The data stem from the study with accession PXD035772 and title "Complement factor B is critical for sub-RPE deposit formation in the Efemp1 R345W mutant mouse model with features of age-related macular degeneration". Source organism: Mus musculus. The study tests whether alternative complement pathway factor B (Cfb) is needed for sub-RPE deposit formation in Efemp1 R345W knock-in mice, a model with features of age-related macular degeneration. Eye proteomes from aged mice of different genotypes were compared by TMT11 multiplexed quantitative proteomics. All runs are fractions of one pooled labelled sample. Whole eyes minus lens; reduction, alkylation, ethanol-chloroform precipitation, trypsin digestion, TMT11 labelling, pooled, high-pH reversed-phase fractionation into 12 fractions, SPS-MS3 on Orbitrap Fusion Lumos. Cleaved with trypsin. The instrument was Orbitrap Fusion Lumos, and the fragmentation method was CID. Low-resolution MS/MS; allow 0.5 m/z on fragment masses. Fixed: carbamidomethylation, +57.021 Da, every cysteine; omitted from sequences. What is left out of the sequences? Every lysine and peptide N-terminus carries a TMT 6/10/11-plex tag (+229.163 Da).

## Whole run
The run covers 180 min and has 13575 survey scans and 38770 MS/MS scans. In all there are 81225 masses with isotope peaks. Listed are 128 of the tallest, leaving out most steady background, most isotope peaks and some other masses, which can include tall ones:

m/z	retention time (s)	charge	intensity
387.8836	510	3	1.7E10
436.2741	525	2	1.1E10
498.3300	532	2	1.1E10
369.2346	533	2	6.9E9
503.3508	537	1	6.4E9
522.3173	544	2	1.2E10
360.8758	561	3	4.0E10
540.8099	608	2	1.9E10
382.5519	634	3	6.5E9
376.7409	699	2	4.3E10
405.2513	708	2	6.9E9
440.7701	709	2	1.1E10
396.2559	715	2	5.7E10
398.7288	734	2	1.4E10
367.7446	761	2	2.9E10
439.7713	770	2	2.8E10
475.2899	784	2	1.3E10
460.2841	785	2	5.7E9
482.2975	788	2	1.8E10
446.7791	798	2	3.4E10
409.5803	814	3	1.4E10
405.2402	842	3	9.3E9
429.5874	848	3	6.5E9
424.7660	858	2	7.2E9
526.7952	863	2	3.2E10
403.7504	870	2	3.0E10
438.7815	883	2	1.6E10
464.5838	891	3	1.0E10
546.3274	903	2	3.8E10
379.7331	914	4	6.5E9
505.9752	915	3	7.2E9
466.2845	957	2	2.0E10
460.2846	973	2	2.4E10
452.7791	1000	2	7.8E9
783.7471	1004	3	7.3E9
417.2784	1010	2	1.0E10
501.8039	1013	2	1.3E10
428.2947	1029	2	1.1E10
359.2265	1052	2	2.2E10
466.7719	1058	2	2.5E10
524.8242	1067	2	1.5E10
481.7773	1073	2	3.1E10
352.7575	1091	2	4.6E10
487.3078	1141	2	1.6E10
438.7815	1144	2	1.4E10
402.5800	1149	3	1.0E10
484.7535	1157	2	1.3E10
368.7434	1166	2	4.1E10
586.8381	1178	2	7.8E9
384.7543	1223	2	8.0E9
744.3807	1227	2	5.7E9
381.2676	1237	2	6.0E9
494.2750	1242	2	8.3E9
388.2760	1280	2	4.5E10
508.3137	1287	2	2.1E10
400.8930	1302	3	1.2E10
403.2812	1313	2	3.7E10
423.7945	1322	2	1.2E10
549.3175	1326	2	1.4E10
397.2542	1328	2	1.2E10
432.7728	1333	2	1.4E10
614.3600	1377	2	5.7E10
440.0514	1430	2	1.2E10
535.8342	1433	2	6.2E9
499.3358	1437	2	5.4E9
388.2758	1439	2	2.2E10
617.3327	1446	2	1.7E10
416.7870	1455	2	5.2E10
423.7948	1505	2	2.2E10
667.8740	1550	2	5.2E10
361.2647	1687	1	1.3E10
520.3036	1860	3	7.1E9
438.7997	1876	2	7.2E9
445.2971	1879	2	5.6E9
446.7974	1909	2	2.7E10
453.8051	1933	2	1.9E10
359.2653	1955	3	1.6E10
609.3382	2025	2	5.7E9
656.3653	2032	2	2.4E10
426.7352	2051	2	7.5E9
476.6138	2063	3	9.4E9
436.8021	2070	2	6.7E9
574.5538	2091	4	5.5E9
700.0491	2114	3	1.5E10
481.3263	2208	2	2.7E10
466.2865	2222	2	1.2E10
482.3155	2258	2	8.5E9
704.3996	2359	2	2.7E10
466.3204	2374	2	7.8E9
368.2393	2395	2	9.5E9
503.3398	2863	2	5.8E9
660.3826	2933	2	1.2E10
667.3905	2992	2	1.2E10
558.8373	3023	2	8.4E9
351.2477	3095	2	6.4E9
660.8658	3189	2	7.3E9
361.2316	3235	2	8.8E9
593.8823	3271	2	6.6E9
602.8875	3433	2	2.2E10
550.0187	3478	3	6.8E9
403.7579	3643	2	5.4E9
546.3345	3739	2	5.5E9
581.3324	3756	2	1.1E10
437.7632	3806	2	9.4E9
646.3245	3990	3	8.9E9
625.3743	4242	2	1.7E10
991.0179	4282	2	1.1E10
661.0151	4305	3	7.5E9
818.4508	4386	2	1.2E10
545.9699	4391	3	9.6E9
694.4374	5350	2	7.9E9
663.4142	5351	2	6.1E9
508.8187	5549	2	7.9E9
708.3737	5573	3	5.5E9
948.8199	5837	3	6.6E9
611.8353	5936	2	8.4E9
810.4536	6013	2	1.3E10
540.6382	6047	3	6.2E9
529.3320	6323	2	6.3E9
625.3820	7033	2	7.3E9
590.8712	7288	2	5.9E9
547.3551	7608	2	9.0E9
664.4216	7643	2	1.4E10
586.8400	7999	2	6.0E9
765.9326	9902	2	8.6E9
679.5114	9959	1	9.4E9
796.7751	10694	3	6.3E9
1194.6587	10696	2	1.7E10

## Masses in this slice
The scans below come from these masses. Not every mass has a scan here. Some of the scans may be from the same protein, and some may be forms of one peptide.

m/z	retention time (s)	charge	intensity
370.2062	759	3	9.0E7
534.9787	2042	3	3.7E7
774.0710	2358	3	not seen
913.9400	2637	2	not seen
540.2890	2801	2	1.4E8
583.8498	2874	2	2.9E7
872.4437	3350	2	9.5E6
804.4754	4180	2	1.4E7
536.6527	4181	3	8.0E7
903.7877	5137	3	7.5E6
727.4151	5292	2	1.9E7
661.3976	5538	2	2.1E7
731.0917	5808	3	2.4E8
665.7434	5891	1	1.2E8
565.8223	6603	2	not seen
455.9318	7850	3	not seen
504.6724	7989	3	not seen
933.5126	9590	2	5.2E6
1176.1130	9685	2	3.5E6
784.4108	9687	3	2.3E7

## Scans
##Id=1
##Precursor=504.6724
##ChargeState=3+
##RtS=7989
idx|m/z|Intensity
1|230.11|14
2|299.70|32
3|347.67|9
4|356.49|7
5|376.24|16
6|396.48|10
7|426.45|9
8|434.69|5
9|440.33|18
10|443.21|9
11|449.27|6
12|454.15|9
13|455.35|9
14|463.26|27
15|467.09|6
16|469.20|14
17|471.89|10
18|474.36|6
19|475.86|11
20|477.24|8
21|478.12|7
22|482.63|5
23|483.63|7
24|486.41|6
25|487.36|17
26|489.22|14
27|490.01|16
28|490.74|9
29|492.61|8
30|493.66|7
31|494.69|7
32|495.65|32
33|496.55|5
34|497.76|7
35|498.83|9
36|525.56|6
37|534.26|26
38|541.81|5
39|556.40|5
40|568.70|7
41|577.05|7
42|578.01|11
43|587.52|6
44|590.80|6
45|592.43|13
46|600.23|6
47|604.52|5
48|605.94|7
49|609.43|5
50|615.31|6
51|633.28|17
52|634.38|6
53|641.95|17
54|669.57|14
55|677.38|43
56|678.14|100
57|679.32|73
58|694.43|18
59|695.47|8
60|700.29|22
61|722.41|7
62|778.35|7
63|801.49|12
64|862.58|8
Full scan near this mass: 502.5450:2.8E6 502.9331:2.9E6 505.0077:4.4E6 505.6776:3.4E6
Candidate peptides: {"VLRLPAVASK": "99%"}
Protein: Phosphoribosylformylglycinamidine synthase (Pfas, Q5SUR0)
Matched peaks: 376.24: y1; 463.26: y2; 534.26: y3; 633.28: y4; 801.49: y6; 592.43: y9++; 299.70: b3++; 440.33: b6++; 490.01: b7++; 525.56: b8++; 694.43: b4-NH3; 862.58: b6-NH3; 498.83: precursor-H2O+++; 634.38: y4 iso1; 695.47: b4-NH3 iso1

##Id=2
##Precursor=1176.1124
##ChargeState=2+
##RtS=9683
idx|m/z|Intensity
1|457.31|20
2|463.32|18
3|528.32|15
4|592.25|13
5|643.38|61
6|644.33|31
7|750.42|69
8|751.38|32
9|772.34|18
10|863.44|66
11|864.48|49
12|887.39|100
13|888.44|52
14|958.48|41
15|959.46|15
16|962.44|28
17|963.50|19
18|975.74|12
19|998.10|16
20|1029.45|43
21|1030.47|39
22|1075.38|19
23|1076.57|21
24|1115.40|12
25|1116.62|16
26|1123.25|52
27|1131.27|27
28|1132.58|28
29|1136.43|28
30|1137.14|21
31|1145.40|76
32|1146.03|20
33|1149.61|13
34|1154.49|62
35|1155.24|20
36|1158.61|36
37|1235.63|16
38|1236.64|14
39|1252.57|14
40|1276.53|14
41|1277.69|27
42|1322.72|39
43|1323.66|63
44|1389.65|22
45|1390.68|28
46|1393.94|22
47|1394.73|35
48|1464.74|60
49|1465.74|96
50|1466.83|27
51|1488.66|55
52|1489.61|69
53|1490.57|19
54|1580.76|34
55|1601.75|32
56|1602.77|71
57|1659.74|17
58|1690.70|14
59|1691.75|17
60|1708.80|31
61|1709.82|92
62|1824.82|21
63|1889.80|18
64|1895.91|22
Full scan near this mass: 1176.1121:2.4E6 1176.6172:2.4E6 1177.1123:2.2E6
Candidate peptides: {"NLADEDAASCLVLGTESK": "99%"}
Protein: BBSome complex member BBS1 (Bbs1, Q3V3N7)
Matched peaks: 463.32: y2; 592.25: y3; 750.42: y5; 863.44: y6; 962.44: y7; 1235.63: y9; 1322.72: y10; 1464.74: y12; 1708.80: y14; 457.31: b2; 528.32: b3; 643.38: b4; 772.34: b5; 887.39: b6; 958.48: b7; 1029.45: b8; 1116.62: b9; 1276.53: b10; 1389.65: b11; 1488.66: b12; 1601.75: b13; 1691.75: y14-NH3; 644.33: b4 iso1; 751.38: y5 iso1; 888.44: b6 iso1; 959.46: b7 iso1; 963.50: y7 iso1; 1236.64: y9 iso1

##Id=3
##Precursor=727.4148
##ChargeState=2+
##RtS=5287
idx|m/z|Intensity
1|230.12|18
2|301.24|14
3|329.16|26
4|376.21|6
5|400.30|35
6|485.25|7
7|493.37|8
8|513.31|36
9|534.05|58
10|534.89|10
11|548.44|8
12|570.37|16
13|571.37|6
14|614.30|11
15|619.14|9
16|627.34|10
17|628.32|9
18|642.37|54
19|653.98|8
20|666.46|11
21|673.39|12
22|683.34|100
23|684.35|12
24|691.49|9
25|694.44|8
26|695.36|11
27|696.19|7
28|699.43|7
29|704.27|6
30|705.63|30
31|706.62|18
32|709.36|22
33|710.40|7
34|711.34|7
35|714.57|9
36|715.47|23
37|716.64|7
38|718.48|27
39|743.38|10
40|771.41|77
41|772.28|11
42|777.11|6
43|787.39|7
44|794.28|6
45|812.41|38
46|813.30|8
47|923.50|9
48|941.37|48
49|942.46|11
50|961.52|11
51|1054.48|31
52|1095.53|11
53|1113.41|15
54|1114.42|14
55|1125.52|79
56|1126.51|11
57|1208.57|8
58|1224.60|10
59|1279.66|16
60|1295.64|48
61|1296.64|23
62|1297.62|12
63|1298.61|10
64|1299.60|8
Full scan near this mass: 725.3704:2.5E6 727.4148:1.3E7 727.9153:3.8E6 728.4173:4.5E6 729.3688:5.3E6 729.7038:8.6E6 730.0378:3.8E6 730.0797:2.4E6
Candidate peptides: {"VAIEEP(+15.99)GPGLAR": "60%", "VAIEEPGP(+15.99)GLAR": "25%"}
The doubt is over which residue is modified.
Protein: Collagen alpha-1(VII) chain (Col7a1, Q63870)
Matched peaks under the best match: 570.37: y6; 683.34: y7; 812.41: y8; 941.37: y9; 1054.48: y10; 1125.52: y11; 329.16: b1; 400.30: b2; 642.37: b4; 771.41: b5; 1095.53: b9; 1208.57: b10; 1279.66: b11; 794.28: y8-H2O; 923.50: b7-H2O; 301.24: a1; 485.25: a3; 614.30: a4; 743.38: a5; 513.31: y5 or b3; 718.48: precursor-H2O++; 571.37: y6 iso1; 684.35: y7 iso1; 772.28: b5 iso1; 813.30: y8 iso1; 942.46: y9 iso1; 1126.51: y11 iso1

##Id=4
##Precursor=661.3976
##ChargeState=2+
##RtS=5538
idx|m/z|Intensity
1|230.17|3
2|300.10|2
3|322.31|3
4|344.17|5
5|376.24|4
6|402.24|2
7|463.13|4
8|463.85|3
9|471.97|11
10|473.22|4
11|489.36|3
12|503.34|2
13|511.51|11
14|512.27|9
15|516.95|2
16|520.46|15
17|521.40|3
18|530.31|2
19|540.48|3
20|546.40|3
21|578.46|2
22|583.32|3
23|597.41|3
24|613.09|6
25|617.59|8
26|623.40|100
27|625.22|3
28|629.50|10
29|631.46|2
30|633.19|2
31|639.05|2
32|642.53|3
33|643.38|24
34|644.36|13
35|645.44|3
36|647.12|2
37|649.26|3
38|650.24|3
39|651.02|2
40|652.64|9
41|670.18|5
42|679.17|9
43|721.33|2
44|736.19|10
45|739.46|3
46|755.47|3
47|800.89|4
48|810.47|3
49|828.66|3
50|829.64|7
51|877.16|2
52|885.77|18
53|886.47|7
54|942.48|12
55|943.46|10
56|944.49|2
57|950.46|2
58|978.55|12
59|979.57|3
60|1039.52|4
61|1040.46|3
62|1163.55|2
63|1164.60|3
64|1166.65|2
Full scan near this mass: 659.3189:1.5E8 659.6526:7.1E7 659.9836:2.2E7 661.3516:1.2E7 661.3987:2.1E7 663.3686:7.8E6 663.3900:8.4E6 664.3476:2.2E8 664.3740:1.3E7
Candidate peptides: {"NPAASYLK": "90%"}
Protein: Cordon-bleu protein-like 1 (Cobll1, Q3UMF0)
Matched peaks: 376.24: y1; 489.36: y2; 739.46: y4; 810.47: y5; 978.55: y7; 344.17: b1; 512.27: b3; 583.32: b4; 652.64: precursor-H2O++; 979.57: y7 iso1

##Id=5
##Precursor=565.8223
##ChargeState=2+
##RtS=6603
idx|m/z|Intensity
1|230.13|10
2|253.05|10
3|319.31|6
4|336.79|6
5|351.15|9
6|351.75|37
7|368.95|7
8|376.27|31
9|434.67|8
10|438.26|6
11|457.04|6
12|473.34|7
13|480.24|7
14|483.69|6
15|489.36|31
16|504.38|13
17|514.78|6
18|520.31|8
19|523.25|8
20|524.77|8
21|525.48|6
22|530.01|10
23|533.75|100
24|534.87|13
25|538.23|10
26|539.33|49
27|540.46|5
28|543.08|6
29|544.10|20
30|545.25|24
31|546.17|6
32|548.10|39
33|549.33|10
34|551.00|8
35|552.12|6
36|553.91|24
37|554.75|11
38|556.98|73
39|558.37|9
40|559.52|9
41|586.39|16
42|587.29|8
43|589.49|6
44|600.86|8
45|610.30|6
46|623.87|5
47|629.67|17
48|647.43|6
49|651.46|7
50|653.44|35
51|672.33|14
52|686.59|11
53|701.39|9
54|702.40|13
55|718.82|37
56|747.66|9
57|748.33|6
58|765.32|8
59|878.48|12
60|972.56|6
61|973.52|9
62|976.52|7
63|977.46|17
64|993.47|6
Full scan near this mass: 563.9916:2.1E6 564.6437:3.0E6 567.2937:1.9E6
Candidate peptides: {"SVELGPGSR": "55%"}
Protein: Kinesin-like protein KIFC3 (Kifc3, O35231), if the peptide is right
Matched peaks: 319.31: y3; 473.34: y5; 586.39: y6; 545.25: b3; 556.98: precursor-H2O++; 546.17: b3 iso1; 587.29: y6 iso1

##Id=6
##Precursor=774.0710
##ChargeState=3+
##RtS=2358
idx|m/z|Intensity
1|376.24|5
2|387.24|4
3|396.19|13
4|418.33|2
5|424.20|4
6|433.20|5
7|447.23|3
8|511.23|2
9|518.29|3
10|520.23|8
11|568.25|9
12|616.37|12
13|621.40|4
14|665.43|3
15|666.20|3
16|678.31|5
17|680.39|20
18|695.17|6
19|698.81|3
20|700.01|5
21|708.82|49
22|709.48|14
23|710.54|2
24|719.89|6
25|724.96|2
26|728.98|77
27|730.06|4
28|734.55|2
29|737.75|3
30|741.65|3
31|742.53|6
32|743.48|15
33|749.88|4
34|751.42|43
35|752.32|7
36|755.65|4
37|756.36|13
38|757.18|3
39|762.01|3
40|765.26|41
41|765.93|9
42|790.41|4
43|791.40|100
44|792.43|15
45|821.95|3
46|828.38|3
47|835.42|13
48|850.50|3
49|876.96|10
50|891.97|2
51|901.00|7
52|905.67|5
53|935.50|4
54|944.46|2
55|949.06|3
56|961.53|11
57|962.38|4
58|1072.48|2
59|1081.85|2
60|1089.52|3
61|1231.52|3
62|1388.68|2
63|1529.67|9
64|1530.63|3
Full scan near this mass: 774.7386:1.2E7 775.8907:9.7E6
Candidate peptides: {"GHSGPP(+15.99)GPP(+15.99)GEQGLP(+15.99)GTSGK": "70%"}
Protein: Collagen alpha-2(XI) chain (Col11a2, Q64739), if the peptide is right
Matched peaks: 376.24: y1; 433.20: y2; 520.23: y3; 621.40: y4; 678.31: y5; 791.40: y6; 961.53: y8; 1089.52: y9; 1388.68: y12; 743.48: y13++; 828.38: y15++; 876.96: y16++; 905.67: y17++; 949.06: y18++; 424.20: b2; 511.23: b3; 568.25: b4; 665.43: b5; 835.42: b7; 418.33: b7++; 1231.52: b11; 616.37: b11++; 680.39: b12++; 708.82: b13++; 1529.67: b14; 765.26: b14++; 821.95: b15++; 850.50: b16++; 901.00: b17++; 756.36: b14-H2O++; 935.50: b18-H2O++; 396.19: a2 or y6++; 792.43: y6 iso1; 962.38: y8 iso1; 1530.63: b14 iso1

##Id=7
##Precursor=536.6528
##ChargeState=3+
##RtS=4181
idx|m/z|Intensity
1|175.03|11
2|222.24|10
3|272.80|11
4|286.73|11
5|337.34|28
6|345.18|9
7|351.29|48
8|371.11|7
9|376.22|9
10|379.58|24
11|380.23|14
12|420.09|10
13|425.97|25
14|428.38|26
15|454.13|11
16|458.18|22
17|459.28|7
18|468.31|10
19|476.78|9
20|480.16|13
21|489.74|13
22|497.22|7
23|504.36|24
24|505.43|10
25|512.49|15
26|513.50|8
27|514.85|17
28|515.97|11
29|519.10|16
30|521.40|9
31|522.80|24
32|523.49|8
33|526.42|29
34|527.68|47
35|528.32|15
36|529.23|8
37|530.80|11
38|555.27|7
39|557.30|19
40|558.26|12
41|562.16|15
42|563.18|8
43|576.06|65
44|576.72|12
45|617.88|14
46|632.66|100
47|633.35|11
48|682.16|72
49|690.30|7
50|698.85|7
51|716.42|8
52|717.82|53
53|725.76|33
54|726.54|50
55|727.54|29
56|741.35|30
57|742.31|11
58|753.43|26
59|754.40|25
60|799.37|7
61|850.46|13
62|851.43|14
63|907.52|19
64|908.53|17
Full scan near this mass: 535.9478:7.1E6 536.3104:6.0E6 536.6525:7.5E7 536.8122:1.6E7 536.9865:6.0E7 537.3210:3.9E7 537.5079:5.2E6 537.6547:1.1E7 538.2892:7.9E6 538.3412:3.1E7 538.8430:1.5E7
Candidate peptides: {"GREEGPPVVIVAR": "99%"}
Protein: Collagen alpha-1(VII) chain (Col7a1, Q63870)
Matched peaks: 175.03: y1; 345.18: y3; 458.18: y4; 557.30: y5; 753.43: y7; 850.46: y8; 425.97: y8++; 907.52: y9; 454.13: y9++; 519.10: y10++; 222.24: b2++; 286.73: b3++; 351.29: b4++; 428.38: b6++; 476.78: b7++; 526.42: b8++; 576.06: b9++; 632.66: b10++; 682.16: b11++; 717.82: b12++; 555.27: b3-NH3; 741.35: b5-NH3; 530.80: precursor-H2O+++; 459.28: y4 iso1; 742.31: b5-NH3 iso1

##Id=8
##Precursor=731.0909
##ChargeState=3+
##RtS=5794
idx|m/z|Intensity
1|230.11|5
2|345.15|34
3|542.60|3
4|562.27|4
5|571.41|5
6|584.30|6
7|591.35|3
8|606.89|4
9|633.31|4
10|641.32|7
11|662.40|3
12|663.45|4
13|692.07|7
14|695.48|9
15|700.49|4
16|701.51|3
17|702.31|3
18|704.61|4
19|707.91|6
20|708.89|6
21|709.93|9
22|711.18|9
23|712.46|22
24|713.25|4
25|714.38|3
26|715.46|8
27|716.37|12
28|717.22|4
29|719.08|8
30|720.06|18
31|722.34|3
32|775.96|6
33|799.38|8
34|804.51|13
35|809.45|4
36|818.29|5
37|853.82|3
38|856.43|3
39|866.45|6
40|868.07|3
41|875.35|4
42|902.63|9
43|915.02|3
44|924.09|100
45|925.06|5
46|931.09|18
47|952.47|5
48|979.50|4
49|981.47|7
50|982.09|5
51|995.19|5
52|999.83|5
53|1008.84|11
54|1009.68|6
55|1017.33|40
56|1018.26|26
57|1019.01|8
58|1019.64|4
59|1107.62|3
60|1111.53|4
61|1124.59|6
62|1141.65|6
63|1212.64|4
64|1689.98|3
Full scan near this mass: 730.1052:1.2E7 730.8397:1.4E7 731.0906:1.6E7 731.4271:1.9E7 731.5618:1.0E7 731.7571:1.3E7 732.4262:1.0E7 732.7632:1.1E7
Candidate peptides: {"TGPVGPAGLAGKP(+15.99)GPDGLR": "70%"}
Protein: Collagen alpha-2(XI) chain (Col11a2, Q64739), if the peptide is right
Matched peaks: 345.15: y3; 1141.65: y9; 571.41: y9++; 1212.64: y10; 606.89: y10++; 663.45: y11++; 692.07: y12++; 775.96: y14++; 804.51: y15++; 902.63: y17++; 931.09: y18++; 584.30: b4; 641.32: b5; 809.45: b7; 979.50: b9; 1107.62: b11; 924.09: b16++; 952.47: b17++; 1008.84: b18++; 1124.59: y9-NH3; 915.02: b16-H2O++

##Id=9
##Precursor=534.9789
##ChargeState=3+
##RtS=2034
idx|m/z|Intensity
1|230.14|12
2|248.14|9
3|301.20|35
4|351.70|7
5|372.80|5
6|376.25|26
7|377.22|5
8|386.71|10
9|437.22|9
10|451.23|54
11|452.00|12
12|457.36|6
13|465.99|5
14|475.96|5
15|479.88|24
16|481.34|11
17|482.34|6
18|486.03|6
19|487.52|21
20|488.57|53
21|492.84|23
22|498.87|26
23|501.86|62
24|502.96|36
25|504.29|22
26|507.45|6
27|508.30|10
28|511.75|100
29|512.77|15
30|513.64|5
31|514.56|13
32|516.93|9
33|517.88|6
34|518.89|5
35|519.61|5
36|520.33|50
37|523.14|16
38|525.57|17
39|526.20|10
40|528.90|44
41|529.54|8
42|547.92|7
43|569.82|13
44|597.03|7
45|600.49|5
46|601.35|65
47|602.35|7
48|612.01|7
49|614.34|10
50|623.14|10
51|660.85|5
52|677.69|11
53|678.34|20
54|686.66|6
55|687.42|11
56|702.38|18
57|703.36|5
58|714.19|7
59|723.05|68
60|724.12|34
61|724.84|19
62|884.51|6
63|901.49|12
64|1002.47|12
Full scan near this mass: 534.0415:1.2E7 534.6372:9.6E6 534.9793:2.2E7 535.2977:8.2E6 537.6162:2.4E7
Candidate peptides: {"RESGLETPQK": "99%"}
Protein: Collagen alpha-1(VII) chain (Col7a1, Q63870)
Matched peaks: 376.25: y1; 504.29: y2; 601.35: y3; 301.20: y3++; 702.38: y4; 351.70: y4++; 386.71: b5++; 901.49: b6; 451.23: b6++; 1002.47: b7; 614.34: b9++; 528.90: precursor-H2O+++; 377.22: y1 iso1; 703.36: y4 iso1

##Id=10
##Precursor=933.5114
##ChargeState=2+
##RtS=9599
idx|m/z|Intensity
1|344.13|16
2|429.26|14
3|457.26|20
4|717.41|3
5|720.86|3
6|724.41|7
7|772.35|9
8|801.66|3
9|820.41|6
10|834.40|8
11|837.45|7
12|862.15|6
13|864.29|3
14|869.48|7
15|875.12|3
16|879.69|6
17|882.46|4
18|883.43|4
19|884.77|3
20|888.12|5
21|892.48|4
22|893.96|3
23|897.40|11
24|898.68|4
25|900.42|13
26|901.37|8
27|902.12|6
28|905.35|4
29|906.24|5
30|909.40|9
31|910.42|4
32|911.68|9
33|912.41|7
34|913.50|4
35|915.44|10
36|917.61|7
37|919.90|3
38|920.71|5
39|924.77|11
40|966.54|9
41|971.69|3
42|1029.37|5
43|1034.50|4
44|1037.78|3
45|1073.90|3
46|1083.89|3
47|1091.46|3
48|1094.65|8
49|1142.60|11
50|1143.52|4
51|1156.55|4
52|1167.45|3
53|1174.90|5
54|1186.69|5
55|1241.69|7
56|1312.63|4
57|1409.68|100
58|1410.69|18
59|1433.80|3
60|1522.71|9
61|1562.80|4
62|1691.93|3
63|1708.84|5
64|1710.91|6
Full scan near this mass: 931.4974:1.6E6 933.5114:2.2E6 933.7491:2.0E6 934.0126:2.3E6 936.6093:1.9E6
Candidate peptides: {"NIPAVIEQPLEEER": "50%", "NIPAVLEQPLEEER": "50%"}
The sequence fits with Ile and with Leu.
Protein: Intraflagellar transport protein 70B (Ift70b, Q9CY00) (or a close relative)
Matched peaks under the best match: 772.35: y6; 900.42: y7; 1029.37: y8; 1142.60: y9; 1241.69: y10; 1312.63: y11; 1409.68: y12; 1522.71: y13; 344.13: b1; 457.26: b2; 724.41: b5; 837.45: b6; 966.54: b7; 1094.65: b8; 1433.80: b11; 1562.80: b12; 1691.93: b13; 882.46: y7-H2O; 883.43: y7-NH3; 820.41: b6-NH3; 429.26: a2; 924.77: precursor-H2O++; 901.37: y7 iso1; 1143.52: y9 iso1; 1410.69: y12 iso1

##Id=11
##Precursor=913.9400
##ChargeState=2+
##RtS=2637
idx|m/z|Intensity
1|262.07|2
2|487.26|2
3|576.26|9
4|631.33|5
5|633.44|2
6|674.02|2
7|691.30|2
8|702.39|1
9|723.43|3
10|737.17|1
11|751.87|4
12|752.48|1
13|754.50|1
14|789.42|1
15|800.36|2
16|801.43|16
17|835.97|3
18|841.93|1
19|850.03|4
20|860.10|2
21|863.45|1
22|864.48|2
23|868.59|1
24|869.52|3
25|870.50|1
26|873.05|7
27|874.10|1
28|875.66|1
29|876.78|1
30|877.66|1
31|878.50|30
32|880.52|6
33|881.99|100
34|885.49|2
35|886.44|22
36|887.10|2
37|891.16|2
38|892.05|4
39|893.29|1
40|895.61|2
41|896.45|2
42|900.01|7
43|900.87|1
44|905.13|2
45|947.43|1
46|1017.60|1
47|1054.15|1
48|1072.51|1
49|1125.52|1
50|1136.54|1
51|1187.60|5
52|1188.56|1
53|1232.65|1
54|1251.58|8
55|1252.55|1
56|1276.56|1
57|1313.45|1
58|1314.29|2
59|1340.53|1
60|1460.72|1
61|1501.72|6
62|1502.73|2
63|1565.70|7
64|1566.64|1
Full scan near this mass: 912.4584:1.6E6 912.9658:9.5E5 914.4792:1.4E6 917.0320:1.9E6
Candidate peptides: {"SGLSQSM(+15.99)SIDAQDSR": "90%"}
Protein: Cordon-bleu protein-like 1 (Cobll1, Q3UMF0)
Matched peaks: 576.26: y5; 1251.58: b10; 1565.70: b13; 1252.55: b10 iso1; 1566.64: b13 iso1

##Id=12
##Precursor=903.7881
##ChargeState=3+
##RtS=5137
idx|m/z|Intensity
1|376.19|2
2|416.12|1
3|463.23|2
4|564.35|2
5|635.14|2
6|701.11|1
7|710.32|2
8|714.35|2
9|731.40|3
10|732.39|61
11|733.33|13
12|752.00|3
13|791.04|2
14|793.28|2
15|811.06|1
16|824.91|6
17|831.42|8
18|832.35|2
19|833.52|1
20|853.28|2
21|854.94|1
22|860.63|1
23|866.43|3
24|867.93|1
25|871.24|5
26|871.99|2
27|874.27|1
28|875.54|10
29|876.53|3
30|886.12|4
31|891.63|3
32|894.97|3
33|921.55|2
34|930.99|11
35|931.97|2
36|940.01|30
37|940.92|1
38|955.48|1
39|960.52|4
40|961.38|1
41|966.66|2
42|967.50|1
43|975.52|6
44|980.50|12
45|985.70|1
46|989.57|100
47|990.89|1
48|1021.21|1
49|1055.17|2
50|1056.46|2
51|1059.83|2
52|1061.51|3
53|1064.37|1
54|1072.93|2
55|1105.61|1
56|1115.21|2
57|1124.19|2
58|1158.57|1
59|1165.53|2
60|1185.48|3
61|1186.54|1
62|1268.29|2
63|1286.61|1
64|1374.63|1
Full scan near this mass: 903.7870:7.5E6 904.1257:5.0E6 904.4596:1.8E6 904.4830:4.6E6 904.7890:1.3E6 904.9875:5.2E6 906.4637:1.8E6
Candidate peptides: {"HTIENMTETSM(+15.99)QTEVPATSK": "98%"}
Protein: Cordon-bleu protein-like 1 (Cobll1, Q3UMF0)
Matched peaks: 732.39: y5; 831.42: y6; 960.52: y7; 1061.51: y8; 1185.48: b8; 824.91: b12++; 875.54: b13++; 940.01: b14++; 989.57: b15++; 752.00: b11-H2O++; 866.43: b13-H2O++; 930.99: b14-H2O++; 980.50: b15-H2O++; 733.33: y5 iso1; 832.35: y6 iso1; 961.38: y7 iso1; 1186.54: b8 iso1

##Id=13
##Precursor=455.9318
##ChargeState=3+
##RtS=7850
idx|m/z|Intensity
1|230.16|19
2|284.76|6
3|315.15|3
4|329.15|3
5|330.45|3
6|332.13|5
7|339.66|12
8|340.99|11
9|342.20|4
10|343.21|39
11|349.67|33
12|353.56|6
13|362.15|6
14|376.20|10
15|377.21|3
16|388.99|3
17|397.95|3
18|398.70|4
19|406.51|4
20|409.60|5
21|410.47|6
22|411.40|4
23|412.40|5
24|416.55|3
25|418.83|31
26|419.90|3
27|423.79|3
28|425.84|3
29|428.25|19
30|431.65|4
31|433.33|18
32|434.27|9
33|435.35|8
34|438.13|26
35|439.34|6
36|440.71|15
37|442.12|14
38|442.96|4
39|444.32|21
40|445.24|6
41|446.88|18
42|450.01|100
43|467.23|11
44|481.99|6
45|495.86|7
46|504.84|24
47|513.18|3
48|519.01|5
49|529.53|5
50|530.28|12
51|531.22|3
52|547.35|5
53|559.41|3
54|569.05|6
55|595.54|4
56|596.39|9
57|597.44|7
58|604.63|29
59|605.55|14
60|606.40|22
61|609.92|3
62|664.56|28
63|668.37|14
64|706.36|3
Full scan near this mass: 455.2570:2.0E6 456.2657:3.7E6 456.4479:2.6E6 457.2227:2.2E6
Candidate peptides: none found

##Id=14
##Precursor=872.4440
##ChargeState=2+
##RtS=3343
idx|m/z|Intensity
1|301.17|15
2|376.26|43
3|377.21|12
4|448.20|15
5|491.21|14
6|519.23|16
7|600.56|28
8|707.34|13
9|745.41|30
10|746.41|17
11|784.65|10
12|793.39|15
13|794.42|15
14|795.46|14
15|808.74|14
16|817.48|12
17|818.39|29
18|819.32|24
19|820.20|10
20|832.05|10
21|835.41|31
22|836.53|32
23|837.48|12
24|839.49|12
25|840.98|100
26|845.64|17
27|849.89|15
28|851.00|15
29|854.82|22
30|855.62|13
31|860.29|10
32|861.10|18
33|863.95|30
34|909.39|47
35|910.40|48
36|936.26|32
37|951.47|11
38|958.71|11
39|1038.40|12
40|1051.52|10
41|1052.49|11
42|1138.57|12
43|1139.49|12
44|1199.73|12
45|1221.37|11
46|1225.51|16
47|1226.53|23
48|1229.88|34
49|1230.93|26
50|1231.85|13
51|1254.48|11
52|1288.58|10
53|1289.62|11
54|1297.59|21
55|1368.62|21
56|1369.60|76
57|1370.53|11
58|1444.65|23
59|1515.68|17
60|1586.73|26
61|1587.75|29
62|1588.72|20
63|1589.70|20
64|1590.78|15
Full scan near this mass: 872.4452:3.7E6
Candidate peptides: {"AFASSTDQSEDK": "99%"}
Protein: BTB/POZ domain-containing protein KCTD12 (Kctd12, Q6WVG3)
Matched peaks: 376.26: y1; 707.34: y4; 835.41: y5; 1051.52: y7; 1138.57: y8; 1225.51: y9; 301.17: b1; 448.20: b2; 519.23: b3; 909.39: b7; 1368.62: b11; 817.48: y5-H2O; 818.39: y5-NH3; 491.21: y2 or a3; 377.21: y1 iso1

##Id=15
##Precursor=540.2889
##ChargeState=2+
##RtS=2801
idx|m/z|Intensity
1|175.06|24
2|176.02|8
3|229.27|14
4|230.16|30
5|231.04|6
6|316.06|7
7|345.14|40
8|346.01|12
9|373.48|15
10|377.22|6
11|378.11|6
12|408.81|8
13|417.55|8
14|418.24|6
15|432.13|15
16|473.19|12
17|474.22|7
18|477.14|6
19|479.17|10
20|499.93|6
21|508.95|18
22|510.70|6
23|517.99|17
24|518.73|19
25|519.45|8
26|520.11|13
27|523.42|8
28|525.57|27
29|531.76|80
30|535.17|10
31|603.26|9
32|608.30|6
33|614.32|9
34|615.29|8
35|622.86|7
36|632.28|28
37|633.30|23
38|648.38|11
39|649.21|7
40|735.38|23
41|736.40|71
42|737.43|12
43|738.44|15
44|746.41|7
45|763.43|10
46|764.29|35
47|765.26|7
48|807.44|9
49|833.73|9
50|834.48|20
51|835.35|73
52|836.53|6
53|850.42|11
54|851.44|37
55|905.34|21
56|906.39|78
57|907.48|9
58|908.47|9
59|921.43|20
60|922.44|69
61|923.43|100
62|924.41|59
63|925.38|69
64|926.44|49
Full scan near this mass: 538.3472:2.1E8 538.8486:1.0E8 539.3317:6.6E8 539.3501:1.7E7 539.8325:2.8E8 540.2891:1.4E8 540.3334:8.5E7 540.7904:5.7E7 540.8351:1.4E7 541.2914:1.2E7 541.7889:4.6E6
Candidate peptides: {"DSLSMAAR": "99%"}
Protein: Phosphoribosylformylglycinamidine synthase (Pfas, Q5SUR0)
Matched peaks: 175.06: y1; 535.17: y5; 648.38: y6; 735.38: y7; 345.14: b1; 432.13: b2; 632.28: b4; 763.43: b5; 834.48: b6; 905.34: b7; 614.32: b4-H2O

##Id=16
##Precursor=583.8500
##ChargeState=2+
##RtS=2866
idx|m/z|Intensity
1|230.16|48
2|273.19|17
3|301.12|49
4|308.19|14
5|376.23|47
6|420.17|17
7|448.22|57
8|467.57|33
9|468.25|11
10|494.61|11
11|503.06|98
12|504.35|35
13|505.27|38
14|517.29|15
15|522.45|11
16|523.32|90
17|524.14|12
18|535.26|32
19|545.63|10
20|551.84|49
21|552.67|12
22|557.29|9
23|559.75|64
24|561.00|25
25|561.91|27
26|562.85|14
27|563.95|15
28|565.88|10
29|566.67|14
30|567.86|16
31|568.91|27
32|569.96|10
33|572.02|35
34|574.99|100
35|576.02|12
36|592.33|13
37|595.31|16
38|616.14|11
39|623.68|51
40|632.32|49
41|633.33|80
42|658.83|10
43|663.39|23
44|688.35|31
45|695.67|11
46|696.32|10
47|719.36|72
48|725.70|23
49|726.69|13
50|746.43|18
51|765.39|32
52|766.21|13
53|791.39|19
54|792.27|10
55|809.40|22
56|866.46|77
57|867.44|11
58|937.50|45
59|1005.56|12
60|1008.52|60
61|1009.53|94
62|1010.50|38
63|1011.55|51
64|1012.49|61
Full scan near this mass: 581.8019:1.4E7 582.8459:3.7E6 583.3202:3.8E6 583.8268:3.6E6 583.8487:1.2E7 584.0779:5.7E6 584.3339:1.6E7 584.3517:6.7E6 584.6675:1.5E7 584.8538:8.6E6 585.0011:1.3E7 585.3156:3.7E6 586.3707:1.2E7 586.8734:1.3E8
Candidate peptides: {"AFSQAGK": "95%"}
Protein: Dol-P-Man:Man(5)GlcNAc(2)-PP-Dol alpha-1,3-mannosyltransferase (Alg3, A0A338P722)
Matched peaks: 376.23: y1; 504.35: y3; 632.32: y4; 719.36: y5; 866.46: y6; 301.12: b1; 448.22: b2; 535.26: b3; 663.39: b4; 791.39: b6; 517.29: b3-H2O; 273.19: a1; 420.17: a2; 574.99: precursor-H2O++; 792.27: b6 iso1; 867.44: y6 iso1

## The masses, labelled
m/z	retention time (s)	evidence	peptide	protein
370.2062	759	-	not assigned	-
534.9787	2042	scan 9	RESGLETPQK	Col7a1
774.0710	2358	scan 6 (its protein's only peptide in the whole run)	GHSGPP(+15.99)GPP(+15.99)GEQGLP(+15.99)GTSGK (uncertain)	Col11a2, if the peptide is right (rests on one peptide)
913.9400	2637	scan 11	SGLSQSM(+15.99)SIDAQDSR	Cobll1
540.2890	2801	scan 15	DSLSMAAR	Pfas
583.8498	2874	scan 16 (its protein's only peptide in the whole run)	AFSQAGK	Alg3 (rests on one peptide)
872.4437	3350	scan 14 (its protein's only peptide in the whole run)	AFASSTDQSEDK	Kctd12 (rests on one peptide)
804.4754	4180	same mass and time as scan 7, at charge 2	GREEGPPVVIVAR	Col7a1
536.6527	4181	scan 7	GREEGPPVVIVAR	Col7a1
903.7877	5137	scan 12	HTIENMTETSM(+15.99)QTEVPATSK	Cobll1
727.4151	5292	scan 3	VAIEEP(+15.99)GPGLAR (site uncertain)	Col7a1
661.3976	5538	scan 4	NPAASYLK	Cobll1
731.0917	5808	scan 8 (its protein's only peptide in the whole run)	TGPVGPAGLAGKP(+15.99)GPDGLR (uncertain)	Col11a2, if the peptide is right (rests on one peptide)
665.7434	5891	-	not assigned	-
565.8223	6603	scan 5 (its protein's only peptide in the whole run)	SVELGPGSR (uncertain)	Kifc3, if the peptide is right (rests on one peptide)
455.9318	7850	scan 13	not assigned	-
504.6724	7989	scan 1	VLRLPAVASK	Pfas
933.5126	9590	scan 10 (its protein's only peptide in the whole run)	NIPAVIEQPLEEER (I or L uncertain)	Ift70b (or a close relative) (rests on one peptide)
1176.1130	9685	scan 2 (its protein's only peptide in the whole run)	NLADEDAASCLVLGTESK	Bbs1 (rests on one peptide)
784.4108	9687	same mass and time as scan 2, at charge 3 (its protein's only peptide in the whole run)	NLADEDAASCLVLGTESK	Bbs1 (rests on one peptide)

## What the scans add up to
- Scans 1 and 15: 2 peptides of Phosphoribosylformylglycinamidine synthase (Pfas, Q5SUR0). These scans cover residues 667-676 and 803-810 of its 1337 residues.
- Scans 3, 7 and 9: 3 peptides of Collagen alpha-1(VII) chain (Col7a1, Q63870). These scans cover residues 451-460, 671-683 and 2085-2096 of its 2944 residues.
- Scans 4, 11 and 12: 3 peptides of Cordon-bleu protein-like 1 (Cobll1, Q3UMF0). These scans cover residues 778-785, 851-870 and 1259-1273 of its 1273 residues.